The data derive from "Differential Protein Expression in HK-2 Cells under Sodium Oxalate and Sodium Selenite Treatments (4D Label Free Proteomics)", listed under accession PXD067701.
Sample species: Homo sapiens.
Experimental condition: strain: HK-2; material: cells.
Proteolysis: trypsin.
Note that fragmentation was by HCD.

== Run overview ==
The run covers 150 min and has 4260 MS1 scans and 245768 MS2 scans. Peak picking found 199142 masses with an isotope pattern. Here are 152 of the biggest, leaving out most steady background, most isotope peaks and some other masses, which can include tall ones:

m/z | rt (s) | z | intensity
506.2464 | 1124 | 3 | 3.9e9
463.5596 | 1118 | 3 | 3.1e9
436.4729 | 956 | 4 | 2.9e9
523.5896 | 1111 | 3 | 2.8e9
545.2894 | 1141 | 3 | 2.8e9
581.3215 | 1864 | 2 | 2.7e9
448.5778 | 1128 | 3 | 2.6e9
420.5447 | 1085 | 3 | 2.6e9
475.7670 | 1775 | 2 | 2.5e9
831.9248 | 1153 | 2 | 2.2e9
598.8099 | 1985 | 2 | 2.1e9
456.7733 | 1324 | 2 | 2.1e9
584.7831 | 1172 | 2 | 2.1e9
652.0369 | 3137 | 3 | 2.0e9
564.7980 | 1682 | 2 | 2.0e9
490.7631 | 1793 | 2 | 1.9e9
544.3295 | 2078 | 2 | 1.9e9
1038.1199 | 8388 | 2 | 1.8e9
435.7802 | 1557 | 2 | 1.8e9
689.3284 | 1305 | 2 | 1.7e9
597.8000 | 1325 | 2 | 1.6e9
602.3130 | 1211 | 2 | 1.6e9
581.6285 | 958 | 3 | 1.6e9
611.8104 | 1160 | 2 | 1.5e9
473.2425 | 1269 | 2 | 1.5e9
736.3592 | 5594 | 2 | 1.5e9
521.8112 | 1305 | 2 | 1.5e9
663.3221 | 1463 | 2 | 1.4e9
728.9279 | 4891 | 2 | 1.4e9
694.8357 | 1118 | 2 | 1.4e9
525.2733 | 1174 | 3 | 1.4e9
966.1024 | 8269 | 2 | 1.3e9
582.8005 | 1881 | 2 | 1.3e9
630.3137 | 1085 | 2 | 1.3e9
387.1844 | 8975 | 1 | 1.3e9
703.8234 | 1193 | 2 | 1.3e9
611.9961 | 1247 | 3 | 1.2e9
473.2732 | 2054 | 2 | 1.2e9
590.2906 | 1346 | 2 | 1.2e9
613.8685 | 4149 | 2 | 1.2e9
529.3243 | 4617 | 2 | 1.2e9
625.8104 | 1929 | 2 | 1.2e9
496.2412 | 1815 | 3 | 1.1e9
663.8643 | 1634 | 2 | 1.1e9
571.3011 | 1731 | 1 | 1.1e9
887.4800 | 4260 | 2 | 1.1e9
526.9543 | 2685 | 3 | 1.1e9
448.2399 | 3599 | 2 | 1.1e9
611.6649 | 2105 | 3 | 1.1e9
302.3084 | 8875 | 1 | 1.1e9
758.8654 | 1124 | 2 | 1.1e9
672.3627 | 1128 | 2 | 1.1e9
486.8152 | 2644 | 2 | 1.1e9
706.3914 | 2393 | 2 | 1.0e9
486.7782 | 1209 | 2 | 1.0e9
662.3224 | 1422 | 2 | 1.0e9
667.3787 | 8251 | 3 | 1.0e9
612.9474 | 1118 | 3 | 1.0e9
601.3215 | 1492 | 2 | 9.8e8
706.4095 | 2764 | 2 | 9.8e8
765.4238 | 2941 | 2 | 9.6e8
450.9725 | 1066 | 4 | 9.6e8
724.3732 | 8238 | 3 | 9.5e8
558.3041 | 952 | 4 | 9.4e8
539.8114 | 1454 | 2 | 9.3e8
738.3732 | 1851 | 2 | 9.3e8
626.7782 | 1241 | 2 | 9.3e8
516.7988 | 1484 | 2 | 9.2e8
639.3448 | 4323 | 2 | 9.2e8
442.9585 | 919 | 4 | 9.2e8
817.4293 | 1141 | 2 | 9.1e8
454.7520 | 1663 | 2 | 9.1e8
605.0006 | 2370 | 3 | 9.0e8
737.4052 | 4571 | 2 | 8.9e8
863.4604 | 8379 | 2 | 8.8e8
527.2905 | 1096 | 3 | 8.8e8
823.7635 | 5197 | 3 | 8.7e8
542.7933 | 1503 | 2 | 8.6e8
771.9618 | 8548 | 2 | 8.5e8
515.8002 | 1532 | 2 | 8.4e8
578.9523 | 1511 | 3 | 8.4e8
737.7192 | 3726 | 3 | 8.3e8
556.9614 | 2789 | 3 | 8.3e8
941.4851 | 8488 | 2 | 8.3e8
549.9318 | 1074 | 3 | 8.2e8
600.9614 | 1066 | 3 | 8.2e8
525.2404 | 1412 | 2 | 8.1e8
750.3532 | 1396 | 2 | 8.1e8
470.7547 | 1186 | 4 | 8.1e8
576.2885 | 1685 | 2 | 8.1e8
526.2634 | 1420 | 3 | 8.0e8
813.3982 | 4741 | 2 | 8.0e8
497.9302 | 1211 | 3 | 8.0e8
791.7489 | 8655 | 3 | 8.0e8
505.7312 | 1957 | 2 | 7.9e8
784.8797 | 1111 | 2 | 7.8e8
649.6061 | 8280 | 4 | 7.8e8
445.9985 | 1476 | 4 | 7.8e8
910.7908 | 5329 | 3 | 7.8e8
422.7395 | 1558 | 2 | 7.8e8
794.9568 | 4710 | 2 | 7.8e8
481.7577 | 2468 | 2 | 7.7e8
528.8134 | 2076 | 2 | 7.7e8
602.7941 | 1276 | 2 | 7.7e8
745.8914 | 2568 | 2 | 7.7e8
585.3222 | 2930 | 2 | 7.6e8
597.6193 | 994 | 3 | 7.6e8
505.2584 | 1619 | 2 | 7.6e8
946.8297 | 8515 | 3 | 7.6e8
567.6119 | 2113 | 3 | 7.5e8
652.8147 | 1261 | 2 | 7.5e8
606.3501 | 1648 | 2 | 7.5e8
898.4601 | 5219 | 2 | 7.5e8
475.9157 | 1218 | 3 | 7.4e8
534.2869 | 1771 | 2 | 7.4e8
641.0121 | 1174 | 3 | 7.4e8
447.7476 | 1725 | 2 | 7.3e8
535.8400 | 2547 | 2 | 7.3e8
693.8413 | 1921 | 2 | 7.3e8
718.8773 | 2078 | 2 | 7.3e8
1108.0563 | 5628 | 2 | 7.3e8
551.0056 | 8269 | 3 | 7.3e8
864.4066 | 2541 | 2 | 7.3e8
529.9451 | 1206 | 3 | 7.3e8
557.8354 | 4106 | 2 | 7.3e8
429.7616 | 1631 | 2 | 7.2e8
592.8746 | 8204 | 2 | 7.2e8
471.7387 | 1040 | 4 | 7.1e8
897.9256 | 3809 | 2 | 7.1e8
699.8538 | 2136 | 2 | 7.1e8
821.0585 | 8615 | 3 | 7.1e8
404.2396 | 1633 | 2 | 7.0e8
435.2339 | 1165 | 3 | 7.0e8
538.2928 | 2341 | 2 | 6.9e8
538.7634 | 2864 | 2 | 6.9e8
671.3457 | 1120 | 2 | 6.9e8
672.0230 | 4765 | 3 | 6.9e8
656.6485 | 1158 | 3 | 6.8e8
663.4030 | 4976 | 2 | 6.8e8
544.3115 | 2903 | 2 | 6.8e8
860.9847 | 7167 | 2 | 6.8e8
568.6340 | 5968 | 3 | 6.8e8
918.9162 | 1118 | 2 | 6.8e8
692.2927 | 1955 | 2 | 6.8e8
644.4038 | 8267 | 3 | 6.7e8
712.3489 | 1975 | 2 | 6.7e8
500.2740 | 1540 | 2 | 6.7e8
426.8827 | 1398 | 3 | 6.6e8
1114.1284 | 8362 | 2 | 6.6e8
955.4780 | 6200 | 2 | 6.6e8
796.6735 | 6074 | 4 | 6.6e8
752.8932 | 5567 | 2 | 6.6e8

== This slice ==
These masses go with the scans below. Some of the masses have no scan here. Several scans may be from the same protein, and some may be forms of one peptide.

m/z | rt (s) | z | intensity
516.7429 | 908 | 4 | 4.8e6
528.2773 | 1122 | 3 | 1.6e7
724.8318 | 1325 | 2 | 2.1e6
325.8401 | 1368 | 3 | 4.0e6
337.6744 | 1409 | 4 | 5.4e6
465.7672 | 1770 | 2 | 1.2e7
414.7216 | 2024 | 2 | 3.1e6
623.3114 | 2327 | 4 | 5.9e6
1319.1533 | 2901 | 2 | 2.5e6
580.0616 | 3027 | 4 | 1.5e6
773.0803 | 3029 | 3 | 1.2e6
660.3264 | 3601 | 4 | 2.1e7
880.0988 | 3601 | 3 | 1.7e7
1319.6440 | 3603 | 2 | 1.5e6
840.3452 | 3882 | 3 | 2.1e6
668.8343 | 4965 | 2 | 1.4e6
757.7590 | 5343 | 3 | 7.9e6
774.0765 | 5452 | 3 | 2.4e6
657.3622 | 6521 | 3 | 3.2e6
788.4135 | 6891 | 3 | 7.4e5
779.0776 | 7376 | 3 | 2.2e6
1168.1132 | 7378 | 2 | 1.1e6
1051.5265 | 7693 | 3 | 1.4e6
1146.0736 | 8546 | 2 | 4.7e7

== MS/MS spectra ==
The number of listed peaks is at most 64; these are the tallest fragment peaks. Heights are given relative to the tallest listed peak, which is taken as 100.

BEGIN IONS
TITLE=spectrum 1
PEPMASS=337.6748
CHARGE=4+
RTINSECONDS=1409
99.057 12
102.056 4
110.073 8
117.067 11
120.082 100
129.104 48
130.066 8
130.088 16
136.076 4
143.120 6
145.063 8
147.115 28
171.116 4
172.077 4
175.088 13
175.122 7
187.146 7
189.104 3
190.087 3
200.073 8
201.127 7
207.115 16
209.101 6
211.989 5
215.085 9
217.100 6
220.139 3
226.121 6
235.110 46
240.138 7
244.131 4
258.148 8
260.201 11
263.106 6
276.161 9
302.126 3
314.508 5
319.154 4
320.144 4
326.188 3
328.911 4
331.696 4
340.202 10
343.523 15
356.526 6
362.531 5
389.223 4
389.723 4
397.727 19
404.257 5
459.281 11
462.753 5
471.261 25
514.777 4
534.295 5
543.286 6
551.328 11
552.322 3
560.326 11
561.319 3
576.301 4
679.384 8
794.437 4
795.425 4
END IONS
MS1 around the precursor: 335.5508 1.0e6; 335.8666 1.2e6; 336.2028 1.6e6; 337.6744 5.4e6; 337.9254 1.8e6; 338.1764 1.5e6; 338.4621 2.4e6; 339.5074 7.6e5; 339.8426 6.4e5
Annotation:
102.056	immonium E
117.067	internal-GS-28
120.082	immonium F
129.104	y1-18
130.066	y2-17^2
130.088	y1-17
145.063	internal-GS
147.115	y1
235.110	a2
244.131	internal-DK
258.148	y2-18
263.106	b2
276.161	y4^2
314.508	y7^3
331.696	y5-17^2
343.523	y8^3
362.531	y9^3
397.727	y6^2
404.257	y3
462.753	y7-17^2
471.261	y7^2
514.777	y8^2
534.295	y4-17
543.286	y9^2
551.328	y4
794.437	y6
Proposed sequence: DFGSFDKFKEK (confidence 0.99)

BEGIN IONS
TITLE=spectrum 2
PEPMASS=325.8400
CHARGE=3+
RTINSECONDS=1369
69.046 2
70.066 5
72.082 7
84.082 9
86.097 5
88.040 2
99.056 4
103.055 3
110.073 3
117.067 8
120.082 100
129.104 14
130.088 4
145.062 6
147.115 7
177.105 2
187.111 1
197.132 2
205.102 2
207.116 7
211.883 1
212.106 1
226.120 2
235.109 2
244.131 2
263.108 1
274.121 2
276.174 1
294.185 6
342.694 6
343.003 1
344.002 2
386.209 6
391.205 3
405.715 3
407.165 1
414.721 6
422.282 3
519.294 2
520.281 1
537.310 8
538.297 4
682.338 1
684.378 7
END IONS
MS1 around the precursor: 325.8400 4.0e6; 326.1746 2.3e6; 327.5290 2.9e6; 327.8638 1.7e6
Annotation:
84.082	immonium K-17
88.040	immonium D
117.067	internal-GS-28
120.082	immonium F
129.104	y1-18
130.088	y1-17
145.062	internal-GS
147.115	y1
177.105	a2
205.102	b2
207.116	internal-SF-28
235.109	internal-SF
244.131	internal-DK
263.108	internal-FD
274.121	b3-18
276.174	y2-18
294.185	y2
342.694	y5^2
386.209	y6^2
391.205	internal-FDK
405.715	y7-18^2
414.721	y7^2
422.282	y3
519.294	y4-18
520.281	y4-17
537.310	y4
684.378	y5
Proposed sequence: FGSFDKFK (confidence 0.99)

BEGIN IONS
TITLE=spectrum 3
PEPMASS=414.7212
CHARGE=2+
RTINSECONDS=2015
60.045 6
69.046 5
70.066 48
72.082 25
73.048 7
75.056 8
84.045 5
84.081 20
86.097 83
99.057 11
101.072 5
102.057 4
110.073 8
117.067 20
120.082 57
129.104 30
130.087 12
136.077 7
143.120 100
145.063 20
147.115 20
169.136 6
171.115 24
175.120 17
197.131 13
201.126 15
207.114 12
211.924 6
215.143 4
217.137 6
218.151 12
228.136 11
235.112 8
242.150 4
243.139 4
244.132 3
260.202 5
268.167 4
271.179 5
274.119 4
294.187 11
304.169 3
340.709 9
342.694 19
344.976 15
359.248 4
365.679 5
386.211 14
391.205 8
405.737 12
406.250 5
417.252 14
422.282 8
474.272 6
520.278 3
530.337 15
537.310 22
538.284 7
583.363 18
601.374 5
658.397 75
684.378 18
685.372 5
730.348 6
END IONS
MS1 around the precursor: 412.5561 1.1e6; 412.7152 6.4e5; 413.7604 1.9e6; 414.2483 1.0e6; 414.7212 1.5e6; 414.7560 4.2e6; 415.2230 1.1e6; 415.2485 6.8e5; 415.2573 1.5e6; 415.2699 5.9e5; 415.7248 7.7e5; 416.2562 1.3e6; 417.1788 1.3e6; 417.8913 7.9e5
Compared with scan 2, this peptide measures about 147.07 Da lighter. The peaks in common include that scan's y1, y2, y3, y4, y5, y5^2 and y6^2.
Annotation:
60.045	immonium S
84.081	immonium K-17
117.067	a2
120.082	immonium F
129.104	y1-18
130.087	y1-17
145.063	b2
147.115	y1
274.119	b3-18
294.187	y2
342.694	y5^2
386.211	y6^2
391.205	internal-FDK
422.282	y3
520.278	y4-17
537.310	y4
684.378	y5
Proposed sequence: GSFDKFK (confidence 0.99)

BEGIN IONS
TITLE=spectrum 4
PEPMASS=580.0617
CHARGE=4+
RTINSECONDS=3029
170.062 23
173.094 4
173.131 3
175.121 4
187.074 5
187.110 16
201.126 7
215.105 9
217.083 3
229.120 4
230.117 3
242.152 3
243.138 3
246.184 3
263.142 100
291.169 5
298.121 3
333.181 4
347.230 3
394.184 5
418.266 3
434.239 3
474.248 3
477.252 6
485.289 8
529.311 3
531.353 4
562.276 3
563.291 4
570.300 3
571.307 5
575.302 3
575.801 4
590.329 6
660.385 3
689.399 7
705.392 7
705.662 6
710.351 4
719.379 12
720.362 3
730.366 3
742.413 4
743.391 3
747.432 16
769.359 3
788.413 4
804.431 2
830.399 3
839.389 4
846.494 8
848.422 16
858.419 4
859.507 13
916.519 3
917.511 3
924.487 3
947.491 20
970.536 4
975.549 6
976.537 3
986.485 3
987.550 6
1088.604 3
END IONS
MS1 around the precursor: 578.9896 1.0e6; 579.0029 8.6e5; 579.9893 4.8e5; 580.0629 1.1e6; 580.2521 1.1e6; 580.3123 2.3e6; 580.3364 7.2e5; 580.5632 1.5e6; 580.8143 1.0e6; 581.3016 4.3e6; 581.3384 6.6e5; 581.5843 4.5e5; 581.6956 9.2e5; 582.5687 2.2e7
Annotation:
201.126	y4-17^2
246.184	y2
298.121	b2-17
347.230	y3
418.266	y4
531.353	y5
575.801	precursor-17^4
660.385	y6
747.432	y7
788.413	y14^2
839.389	b7-18
846.494	y8
975.549	y9
1088.604	y10
Proposed sequence: WQEGLKDDEKLEVSELATVK (confidence 0.99)

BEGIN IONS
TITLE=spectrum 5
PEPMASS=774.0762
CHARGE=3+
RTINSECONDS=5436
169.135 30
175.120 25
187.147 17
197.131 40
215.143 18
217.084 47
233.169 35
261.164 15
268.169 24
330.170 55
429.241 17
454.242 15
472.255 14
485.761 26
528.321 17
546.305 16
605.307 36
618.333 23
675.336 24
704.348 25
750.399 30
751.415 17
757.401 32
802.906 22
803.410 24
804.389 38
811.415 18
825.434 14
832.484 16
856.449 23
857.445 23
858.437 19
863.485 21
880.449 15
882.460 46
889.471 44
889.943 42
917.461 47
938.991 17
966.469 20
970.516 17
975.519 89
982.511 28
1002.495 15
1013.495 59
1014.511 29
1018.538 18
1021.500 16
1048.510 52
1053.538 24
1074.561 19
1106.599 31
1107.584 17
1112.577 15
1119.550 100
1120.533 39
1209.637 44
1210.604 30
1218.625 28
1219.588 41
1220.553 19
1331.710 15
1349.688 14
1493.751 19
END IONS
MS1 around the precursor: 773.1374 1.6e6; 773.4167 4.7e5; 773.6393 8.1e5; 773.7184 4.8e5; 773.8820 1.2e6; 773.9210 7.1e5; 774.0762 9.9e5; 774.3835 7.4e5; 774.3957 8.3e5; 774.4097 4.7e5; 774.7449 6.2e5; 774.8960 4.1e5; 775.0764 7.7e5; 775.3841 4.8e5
Annotation:
175.120	y1
187.147	a2
197.131	b2-18
215.143	b2
268.169	b3-18
546.305	y4
675.336	y11^2
750.399	y6
802.906	y14-17^2
803.410	y14-17^2 iso1
811.415	y14^2
863.485	y7
880.449	y16-18^2
938.991	y17^2
982.511	y18^2
1053.538	y20^2
1106.599	y9
1349.688	y11
1493.751	y13
Proposed sequence: LTAASVGVQGSGWGWLGFNKER (confidence 0.90)

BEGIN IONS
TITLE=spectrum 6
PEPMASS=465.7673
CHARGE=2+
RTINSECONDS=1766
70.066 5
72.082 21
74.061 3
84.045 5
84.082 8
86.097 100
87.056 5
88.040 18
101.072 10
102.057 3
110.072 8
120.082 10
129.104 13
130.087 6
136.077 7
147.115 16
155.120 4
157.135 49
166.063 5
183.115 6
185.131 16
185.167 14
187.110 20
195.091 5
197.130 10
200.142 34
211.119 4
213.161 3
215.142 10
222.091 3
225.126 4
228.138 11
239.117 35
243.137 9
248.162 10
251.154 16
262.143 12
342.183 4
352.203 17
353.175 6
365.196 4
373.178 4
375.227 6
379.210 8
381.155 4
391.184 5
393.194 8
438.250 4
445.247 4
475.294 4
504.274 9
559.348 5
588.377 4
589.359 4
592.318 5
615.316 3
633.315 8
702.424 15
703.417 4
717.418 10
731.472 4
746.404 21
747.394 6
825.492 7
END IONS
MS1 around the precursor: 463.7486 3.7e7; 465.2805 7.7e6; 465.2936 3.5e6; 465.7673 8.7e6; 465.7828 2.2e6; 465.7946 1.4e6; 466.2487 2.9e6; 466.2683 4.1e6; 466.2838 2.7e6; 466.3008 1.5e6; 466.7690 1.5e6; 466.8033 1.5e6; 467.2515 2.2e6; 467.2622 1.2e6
Annotation:
84.045	immonium E-18
84.082	immonium K-17
86.097	immonium L/I
88.040	immonium D
102.057	immonium E
129.104	y1-18
130.087	y1-17
147.115	y1
157.135	a2
185.131	b2
365.196	y6-17^2
375.227	y3
504.274	y4
615.316	y5-18
633.315	y5
746.404	y6
Proposed sequence: LALEEDLK (confidence 0.85); alternatively none of these (confidence 0.15)

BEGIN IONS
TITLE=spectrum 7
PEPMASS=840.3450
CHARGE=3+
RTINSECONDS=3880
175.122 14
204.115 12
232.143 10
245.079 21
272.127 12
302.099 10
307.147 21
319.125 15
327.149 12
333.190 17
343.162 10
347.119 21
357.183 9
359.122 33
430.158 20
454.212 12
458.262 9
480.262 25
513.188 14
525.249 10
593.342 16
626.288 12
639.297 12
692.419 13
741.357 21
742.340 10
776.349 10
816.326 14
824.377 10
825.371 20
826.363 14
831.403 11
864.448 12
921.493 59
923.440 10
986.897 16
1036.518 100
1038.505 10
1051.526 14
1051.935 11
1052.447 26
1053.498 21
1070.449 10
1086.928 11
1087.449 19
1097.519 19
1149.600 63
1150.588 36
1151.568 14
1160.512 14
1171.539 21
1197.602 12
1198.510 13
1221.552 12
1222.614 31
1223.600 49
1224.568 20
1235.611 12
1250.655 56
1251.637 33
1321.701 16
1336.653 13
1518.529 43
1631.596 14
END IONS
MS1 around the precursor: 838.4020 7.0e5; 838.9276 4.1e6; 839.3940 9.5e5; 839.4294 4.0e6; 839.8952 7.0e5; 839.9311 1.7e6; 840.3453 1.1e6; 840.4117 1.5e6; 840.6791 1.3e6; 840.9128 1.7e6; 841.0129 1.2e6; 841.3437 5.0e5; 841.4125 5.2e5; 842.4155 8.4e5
Annotation:
307.147	y2
319.125	a2
347.119	b2
454.212	y3
525.249	y4
639.297	y5
776.349	y6
816.326	y12^2
986.897	y16^2
1086.928	y18^2
1518.529	y11
1631.596	y12
Proposed sequence: WC(cam)AEGGNLIC(cam)C(cam)DFC(cam)HNAFC(cam)K (confidence 0.90)
Another precursor seems to contribute: DENATLDGGDVLFTGR, 2+, precursor 840.41. Ions: b2 245.079, y3 333.190, b3 359.122, b4 430.158, y5 593.342, b11 1087.449

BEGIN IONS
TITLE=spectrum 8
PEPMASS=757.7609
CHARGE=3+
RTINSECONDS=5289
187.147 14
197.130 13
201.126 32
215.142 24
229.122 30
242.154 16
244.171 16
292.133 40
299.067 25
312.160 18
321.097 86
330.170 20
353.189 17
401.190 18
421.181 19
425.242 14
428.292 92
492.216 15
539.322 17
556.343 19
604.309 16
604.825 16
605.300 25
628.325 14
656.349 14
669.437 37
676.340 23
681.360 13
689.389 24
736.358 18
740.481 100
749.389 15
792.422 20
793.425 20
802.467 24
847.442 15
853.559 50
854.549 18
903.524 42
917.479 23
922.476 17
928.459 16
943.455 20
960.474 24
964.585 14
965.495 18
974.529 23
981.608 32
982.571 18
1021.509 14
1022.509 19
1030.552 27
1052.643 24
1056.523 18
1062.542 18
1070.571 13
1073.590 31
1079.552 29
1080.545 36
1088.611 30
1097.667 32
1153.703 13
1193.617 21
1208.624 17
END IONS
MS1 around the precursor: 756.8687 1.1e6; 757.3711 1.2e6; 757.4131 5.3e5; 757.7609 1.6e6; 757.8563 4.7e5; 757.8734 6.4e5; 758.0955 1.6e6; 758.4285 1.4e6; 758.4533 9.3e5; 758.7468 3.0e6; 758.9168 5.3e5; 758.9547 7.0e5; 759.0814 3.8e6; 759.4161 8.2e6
Annotation:
292.133	b2
421.181	b3
428.292	y4
492.216	b4
539.322	y5-17
556.343	y5
605.300	b5
669.437	y6
676.340	b6
740.481	y7
847.442	b7
853.559	y8
922.476	b17^2
964.585	y9-17
981.608	y9
1052.643	y10
1153.703	y11
Proposed sequence: YQEALAK(carb)GDVTAQIALQPALK (confidence 0.90)

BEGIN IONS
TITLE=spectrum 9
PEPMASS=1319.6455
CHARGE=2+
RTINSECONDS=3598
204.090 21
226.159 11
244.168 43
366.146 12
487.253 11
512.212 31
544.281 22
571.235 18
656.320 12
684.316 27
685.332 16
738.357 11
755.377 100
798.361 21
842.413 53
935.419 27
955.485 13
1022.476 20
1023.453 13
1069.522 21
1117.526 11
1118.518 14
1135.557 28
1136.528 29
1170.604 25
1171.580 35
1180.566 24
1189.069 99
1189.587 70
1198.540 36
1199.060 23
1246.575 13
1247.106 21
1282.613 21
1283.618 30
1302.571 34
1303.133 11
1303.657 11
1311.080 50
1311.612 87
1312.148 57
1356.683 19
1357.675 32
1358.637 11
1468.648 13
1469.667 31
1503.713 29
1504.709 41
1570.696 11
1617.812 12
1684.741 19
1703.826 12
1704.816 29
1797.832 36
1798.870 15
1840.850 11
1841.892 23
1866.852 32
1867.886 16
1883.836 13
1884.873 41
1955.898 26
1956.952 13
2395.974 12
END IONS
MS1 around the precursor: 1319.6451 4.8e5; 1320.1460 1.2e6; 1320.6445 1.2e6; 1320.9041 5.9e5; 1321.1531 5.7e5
Annotation:
226.159	y2-18
244.168	y2
487.253	y5
512.212	internal-PNGGGE
544.281	y6
571.235	b6
656.320	a7
684.316	b7
738.357	y8-17
755.377	y8
798.361	b8
842.413	y9
935.419	b9
955.485	y10
1069.522	y11
1117.526	b11-18
1118.518	b11-17
1135.557	b11
1170.604	y12
1189.069	b23-18^2
1246.575	b24^2
1282.613	b12
1283.618	b12 iso1
1356.683	y13
1357.675	y13 iso1
1468.648	b13
1503.713	y14
1504.709	y14 iso1
1703.826	y16
1866.852	b17-17
Proposed sequence: FN(deam)GGGHINHSIFWTNLSPNGGGEPK (confidence 0.85); alternatively none of these (confidence 0.15)

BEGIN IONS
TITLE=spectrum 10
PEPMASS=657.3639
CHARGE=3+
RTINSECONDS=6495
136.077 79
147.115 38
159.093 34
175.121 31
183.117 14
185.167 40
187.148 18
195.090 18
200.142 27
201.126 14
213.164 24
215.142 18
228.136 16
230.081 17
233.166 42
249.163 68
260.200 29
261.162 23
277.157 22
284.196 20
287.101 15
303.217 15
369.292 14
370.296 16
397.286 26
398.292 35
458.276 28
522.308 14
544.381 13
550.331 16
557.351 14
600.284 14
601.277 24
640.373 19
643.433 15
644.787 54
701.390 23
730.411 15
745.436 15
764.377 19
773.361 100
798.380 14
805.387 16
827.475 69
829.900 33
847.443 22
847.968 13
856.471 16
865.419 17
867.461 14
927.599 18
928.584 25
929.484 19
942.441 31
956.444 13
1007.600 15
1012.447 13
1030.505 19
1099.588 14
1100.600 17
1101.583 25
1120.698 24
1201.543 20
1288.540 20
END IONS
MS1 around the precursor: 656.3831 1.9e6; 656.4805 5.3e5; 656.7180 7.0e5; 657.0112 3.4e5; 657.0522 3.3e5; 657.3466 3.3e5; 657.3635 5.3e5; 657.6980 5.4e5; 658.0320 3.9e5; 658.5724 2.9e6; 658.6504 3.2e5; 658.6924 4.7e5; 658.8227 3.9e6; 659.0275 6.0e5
Annotation:
136.077	immonium Y
147.115	y1
249.163	a2
277.157	b2
550.331	internal-PPEII
730.411	y6
827.475	y7
847.443	y14^2
1030.505	b8
1100.600	y9
Proposed sequence: LYELLTHC(cam)IPPEIIMK (confidence 0.90)

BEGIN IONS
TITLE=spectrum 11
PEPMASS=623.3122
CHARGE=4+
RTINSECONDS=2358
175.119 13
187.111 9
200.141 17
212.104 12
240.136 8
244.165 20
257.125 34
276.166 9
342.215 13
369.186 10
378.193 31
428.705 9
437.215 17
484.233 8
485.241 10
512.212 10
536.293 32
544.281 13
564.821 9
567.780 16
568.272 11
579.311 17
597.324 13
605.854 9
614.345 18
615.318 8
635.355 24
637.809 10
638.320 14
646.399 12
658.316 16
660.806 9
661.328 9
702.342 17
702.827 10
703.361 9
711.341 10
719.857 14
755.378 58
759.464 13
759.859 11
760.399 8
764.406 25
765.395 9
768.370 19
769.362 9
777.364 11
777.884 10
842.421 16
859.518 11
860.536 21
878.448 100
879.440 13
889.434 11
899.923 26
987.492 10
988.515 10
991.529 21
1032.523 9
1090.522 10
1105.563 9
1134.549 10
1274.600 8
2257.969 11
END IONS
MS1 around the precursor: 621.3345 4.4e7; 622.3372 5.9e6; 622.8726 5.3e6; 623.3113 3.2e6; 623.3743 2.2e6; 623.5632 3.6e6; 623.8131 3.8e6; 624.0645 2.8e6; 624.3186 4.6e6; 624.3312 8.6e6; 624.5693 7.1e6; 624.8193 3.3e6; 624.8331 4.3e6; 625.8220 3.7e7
Compared with scan 9, this peptide measures about 148.06 Da lighter. Recurring here: that scan's y2, y6, y8 and y9. Moved by the same mass: scan 9's b11 to 987.492 (b10 here), b12 to 1134.549 (b11 here).
Annotation:
187.111	y3^2
244.165	y2
369.186	y8-18^2
378.193	y8^2
428.705	b9-18^2
485.241	b10-18^2
512.212	internal-PNGGGE
544.281	y6
567.780	b11^2
658.316	y7
660.806	b12^2
702.342	b13-18^2
702.827	b13-17^2
711.341	b13^2
755.378	y8
759.859	b14-17^2
768.370	b14^2
769.362	b8-18
842.421	y9
987.492	b10
1134.549	b11
Proposed sequence: NGGGHINHSIFWTNLSPNGGGEPK (confidence 0.90)

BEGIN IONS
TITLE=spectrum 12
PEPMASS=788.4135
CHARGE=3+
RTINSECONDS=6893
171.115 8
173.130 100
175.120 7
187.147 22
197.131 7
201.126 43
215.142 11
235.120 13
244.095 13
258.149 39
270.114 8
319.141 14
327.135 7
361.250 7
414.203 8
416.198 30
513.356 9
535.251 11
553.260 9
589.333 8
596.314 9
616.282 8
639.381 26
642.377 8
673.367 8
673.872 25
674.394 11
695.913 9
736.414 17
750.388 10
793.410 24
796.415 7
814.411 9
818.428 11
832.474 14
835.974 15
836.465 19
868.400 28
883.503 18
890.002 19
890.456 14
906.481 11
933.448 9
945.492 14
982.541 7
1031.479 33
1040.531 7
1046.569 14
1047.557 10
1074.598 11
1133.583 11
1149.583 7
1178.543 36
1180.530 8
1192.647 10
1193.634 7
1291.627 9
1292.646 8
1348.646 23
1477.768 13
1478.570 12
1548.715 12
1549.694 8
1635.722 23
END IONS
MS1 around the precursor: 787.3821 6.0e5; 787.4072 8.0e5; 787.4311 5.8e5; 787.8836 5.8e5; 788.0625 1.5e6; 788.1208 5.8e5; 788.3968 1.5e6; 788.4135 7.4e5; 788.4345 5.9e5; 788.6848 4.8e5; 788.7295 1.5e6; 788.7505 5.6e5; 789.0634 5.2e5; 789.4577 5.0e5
Annotation: none
Proposed sequence: unknown

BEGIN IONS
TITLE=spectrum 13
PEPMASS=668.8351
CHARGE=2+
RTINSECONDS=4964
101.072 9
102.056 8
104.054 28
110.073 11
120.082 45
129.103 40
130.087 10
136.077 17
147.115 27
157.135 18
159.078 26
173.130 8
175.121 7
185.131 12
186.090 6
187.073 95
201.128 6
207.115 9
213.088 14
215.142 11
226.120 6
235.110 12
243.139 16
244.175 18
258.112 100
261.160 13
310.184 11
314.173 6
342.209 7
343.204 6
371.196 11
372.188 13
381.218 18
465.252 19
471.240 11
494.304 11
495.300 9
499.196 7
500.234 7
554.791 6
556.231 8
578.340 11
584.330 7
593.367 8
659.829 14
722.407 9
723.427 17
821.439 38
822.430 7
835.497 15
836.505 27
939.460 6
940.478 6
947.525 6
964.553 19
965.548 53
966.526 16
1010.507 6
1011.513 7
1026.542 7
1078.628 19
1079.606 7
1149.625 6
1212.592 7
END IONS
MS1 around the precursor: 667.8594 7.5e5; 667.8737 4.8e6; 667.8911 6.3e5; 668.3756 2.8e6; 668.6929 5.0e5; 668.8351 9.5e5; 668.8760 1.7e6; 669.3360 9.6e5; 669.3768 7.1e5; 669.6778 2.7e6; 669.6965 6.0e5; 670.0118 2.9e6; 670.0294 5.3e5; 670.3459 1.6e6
Annotation:
101.072	a1
120.082	immonium F
129.103	y1-18
130.087	y1-17
147.115	y1
186.090	b2
261.160	y2
465.252	y4
499.196	b5-17
556.231	b6-17
578.340	y5
659.829	precursor-18^2
821.439	y7
Proposed sequence: QGSGWGWLGFNK (confidence 0.99)

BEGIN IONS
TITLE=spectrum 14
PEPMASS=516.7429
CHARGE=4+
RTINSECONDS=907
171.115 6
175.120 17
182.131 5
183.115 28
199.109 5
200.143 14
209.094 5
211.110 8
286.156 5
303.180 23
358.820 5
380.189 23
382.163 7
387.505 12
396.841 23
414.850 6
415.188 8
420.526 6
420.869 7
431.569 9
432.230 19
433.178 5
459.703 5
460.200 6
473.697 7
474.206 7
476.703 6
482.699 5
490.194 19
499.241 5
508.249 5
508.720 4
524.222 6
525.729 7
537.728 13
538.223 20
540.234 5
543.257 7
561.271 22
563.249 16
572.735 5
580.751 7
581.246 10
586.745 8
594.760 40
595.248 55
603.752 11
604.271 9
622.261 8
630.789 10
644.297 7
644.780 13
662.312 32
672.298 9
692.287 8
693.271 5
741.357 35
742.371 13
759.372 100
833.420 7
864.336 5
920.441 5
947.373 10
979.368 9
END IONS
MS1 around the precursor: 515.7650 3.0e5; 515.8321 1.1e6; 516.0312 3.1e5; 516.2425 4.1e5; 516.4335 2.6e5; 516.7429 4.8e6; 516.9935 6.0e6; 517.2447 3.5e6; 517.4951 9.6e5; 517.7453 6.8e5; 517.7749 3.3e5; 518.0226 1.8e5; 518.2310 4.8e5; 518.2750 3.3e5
Annotation:
171.115	internal-PT-28
175.120	y1
199.109	internal-PT
200.143	a2
211.110	b2-17
286.156	y2-17
303.180	y2
380.189	y6^2
415.188	y3-17
432.230	y3
473.697	b8-18^2
482.699	b8^2
537.728	b9-18^2
538.223	b9-17^2
543.257	y4-18
561.271	y4
594.760	b10-18^2
595.248	b10-17^2
603.752	b10^2
644.297	y5-18
644.780	b11-17^2
662.312	y5
741.357	y6-18
759.372	y6
947.373	b8-17
Proposed sequence: QVDSEHMHQNVPTEEQR (confidence 0.90)

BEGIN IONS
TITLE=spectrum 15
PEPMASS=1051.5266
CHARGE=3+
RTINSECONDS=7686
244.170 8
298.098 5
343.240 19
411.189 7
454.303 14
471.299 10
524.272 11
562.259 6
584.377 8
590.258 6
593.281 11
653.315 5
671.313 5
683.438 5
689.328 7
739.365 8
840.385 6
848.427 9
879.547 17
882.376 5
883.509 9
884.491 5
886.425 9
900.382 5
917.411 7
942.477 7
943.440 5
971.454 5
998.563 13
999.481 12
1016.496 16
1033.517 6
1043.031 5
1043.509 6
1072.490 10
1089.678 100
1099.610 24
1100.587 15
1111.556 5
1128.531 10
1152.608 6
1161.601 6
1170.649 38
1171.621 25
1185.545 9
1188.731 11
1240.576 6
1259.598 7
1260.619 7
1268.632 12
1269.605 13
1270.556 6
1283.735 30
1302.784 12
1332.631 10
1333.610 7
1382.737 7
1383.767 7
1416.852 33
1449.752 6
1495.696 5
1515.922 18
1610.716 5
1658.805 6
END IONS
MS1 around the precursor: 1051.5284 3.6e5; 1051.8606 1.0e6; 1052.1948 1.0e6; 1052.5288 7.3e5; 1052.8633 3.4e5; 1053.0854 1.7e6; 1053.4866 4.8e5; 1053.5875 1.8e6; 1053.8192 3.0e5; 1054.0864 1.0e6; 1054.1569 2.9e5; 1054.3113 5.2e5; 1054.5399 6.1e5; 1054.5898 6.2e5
Annotation:
298.098	b2
343.240	y3
411.189	b3
471.299	y5
524.272	b4
584.377	y6
593.281	b10^2
683.438	y7
739.365	b6
886.425	b7
998.563	y10
1099.610	y11
1128.531	b9
1170.649	y12
1185.545	b10
1283.735	y13
1332.631	b11
1495.696	b12
1610.716	b13
Proposed sequence: C(cam)HIISQFNQGFYDC(cam)VIATDAEVLGAPVK (confidence 0.99)

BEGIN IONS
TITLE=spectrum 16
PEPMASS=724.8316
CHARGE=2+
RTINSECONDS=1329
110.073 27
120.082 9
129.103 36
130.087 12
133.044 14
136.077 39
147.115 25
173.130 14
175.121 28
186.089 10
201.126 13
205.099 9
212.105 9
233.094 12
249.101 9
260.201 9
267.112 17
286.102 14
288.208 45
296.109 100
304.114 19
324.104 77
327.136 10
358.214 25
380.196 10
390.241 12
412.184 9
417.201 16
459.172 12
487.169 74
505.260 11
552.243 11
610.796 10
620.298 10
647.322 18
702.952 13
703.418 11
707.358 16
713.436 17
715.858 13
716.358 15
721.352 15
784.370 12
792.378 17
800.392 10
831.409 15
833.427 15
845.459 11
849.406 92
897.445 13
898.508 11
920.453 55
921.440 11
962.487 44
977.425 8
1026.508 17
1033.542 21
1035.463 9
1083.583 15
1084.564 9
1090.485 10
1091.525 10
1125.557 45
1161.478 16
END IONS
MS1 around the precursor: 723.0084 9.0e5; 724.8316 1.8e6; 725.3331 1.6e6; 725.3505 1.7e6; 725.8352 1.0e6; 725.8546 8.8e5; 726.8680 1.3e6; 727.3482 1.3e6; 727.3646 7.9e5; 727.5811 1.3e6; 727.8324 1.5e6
Annotation:
129.103	y1-18
130.087	y1-17
133.044	a1
136.077	immonium Y
147.115	y1
296.109	a2
324.104	b2
327.136	internal-YY
390.241	y4
459.172	a3
487.169	b3
505.260	y5
620.298	y6
721.352	y7
792.378	y8
831.409	y9-18
849.406	y9
962.487	y10
1125.557	y11
Proposed sequence: C(cam)YYIGATDDAATK (confidence 0.99)

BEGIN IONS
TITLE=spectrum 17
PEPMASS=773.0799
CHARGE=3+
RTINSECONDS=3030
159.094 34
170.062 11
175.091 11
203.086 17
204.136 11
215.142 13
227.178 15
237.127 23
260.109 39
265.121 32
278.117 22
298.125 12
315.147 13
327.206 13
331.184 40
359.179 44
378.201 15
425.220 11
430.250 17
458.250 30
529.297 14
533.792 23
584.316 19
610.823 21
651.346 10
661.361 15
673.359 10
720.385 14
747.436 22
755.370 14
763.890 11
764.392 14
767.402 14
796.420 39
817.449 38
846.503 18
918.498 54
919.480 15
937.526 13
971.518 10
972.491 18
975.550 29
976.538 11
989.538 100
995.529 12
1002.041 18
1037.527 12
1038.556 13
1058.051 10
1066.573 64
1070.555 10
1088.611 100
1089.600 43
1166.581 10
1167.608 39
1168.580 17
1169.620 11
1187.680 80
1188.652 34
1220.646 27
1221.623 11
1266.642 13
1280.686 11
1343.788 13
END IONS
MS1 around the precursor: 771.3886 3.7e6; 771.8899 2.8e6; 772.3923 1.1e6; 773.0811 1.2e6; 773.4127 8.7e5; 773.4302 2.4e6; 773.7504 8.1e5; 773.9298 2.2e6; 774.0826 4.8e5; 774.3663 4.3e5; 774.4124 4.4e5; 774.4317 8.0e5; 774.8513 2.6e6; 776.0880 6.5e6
The same neutral mass as scan 4, in a different charge state and at about the same time. Recurring here: scan 4's y7, y8, y9 and y10.
Annotation:
159.094	immonium W
298.125	b2-17
315.147	b2
747.436	y7
767.402	precursor-17^3
846.503	y8
937.526	y17^2
975.550	y9
1002.041	y18^2
1088.611	y10
Proposed sequence: WQEGLKDDEKLEVSELATVK (confidence 0.90)
Another precursor seems to contribute: AMGVVVATGVNTEIGK, 2+, precursor 773.43. Ions: b2 203.086, y2 204.136, b3 260.109, b4 359.179, b5 458.250, y6 661.361, y8 817.449, y9 918.498, y10 989.538, y12 1187.680

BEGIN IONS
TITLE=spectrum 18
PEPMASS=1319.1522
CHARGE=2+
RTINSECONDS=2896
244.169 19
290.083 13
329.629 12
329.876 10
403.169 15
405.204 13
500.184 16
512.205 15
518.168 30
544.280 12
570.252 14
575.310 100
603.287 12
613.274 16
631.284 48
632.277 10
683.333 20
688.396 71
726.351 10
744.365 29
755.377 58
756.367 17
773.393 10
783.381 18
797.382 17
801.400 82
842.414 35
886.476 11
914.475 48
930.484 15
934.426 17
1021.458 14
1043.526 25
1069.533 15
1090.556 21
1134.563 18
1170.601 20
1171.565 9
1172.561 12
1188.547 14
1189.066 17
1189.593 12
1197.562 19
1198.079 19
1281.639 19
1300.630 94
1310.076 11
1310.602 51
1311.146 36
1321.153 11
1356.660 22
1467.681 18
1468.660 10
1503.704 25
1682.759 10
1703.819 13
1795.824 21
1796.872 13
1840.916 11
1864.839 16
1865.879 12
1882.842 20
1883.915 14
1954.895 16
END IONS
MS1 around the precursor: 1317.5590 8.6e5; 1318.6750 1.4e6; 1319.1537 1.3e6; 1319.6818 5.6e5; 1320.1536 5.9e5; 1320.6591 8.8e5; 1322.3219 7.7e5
Relative to scan 9, the neutral mass is about 0.99 Da lighter. Shared peaks include that scan's y6, y8, y9, y11, y12, y13, y14 and y16. Shifted by that mass: scan 9's b6 to 570.252, b7 to 683.333, b8 to 797.382, b9 to 934.426, b11 to 1134.563.
Annotation:
244.169	y2
544.280	y6
570.252	b6
683.333	b7
755.377	y8
797.382	b8
842.414	y9
934.426	b9
1021.458	b10
1069.533	y11
1134.563	b11
1170.601	y12
1188.547	b23-18^2
1189.066	b23-17^2
1197.562	b23^2
1281.639	b12
1310.602	precursor-17^2
1356.660	y13
1467.681	b13
1503.704	y14
1682.759	b15
1703.819	y16
1840.916	y17
1865.879	b17-17
Proposed sequence: FNGGGHINHSIFWTNLSPNGGGEPK (confidence 0.99)

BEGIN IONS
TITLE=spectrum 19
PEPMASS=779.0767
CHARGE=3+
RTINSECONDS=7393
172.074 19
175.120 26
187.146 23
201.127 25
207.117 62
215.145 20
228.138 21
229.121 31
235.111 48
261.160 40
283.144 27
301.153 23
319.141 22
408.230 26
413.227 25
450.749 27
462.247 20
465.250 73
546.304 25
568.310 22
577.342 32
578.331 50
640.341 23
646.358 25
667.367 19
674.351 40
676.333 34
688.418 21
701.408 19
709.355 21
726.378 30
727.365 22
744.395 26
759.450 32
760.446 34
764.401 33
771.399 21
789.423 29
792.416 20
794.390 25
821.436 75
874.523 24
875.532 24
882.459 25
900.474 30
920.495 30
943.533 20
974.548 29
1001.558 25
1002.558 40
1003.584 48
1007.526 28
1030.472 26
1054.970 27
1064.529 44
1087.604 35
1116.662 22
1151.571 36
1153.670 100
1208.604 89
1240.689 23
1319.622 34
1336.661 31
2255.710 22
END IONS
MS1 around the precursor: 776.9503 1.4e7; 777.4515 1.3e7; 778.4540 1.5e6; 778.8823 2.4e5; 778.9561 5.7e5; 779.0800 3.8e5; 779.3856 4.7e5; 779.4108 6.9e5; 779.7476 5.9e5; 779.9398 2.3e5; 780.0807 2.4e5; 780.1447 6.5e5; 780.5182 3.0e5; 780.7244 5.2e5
Compared with scan 13, the neutral mass is about 998.55 Da heavier. The peaks in common include scan 13's y2, y4, y5 and y7.
Annotation:
228.138	internal-VQ
261.160	y2
283.144	b2-18
301.153	b2
319.141	internal-GFN
408.230	y3
413.227	b8-18^2
450.749	b9^2
465.250	y4
568.310	b5-18
578.331	y5
640.341	b6-17
709.355	y13-18^2
726.378	b7-18
727.365	b7-17
744.395	b7
764.401	y6
821.436	y7
882.459	b9-18
900.474	b9
1007.526	y8
1064.529	y9
1151.571	y10
1208.604	y11
1319.622	y12-17
1336.661	y12
Proposed sequence: EK(carb)LTAASVGVQGSGWGWLGFNK (confidence 0.85); alternatively none of these (confidence 0.15)

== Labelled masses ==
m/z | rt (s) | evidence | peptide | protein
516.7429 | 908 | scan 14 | QVDSEHMHQNVPTEEQR | ATRX
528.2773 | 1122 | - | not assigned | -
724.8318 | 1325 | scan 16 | C(cam)YYIGATDDAATK | MANF
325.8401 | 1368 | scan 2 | FGSFDKFK | SOD2
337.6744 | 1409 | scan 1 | DFGSFDKFKEK | SOD2
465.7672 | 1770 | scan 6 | LALEEDLK | NF1
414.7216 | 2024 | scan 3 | GSFDKFK | SOD2
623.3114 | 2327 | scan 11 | NGGGHINHSIFWTNLSPNGGGEPK | SOD2
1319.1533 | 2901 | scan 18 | FNGGGHINHSIFWTNLSPNGGGEPK | SOD2
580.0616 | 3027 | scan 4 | WQEGLKDDEKLEVSELATVK | ATRX
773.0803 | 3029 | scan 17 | WQEGLKDDEKLEVSELATVK | ATRX
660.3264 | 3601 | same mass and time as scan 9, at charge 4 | FN(deam)GGGHINHSIFWTNLSPNGGGEPK | SOD2
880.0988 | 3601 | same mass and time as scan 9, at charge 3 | FN(deam)GGGHINHSIFWTNLSPNGGGEPK | SOD2
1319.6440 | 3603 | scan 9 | FN(deam)GGGHINHSIFWTNLSPNGGGEPK | SOD2
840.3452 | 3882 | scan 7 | WC(cam)AEGGNLIC(cam)C(cam)DFC(cam)HNAFC(cam)K | ATRX
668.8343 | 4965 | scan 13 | QGSGWGWLGFNK | SOD2
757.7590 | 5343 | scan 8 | YQEALAK(carb)GDVTAQIALQPALK | SOD2
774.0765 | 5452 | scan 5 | LTAASVGVQGSGWGWLGFNKER | SOD2
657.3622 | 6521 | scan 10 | LYELLTHC(cam)IPPEIIMK | RFC3
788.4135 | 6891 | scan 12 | not assigned | -
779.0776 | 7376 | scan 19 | EK(carb)LTAASVGVQGSGWGWLGFNK | SOD2
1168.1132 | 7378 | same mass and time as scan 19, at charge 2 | EK(carb)LTAASVGVQGSGWGWLGFNK | SOD2
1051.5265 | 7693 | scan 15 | C(cam)HIISQFNQGFYDC(cam)VIATDAEVLGAPVK | DDX56
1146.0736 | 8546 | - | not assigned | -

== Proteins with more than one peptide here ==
- Scans 1, 2, 3, 5, 8, 9, 11, 13, 18 and 19: 9 peptides of Superoxide dismutase [Mn], mitochondrial (SOD2, P04179). These scans cover residues 69-114 and 124-156 of its 222 residues.
- Scans 4, 7, 14 and 17: 3 peptides of Transcriptional regulator ATRX (ATRX, P46100). These scans cover residues 222-241, 468-484 and 1641-1660 of its 2492 residues.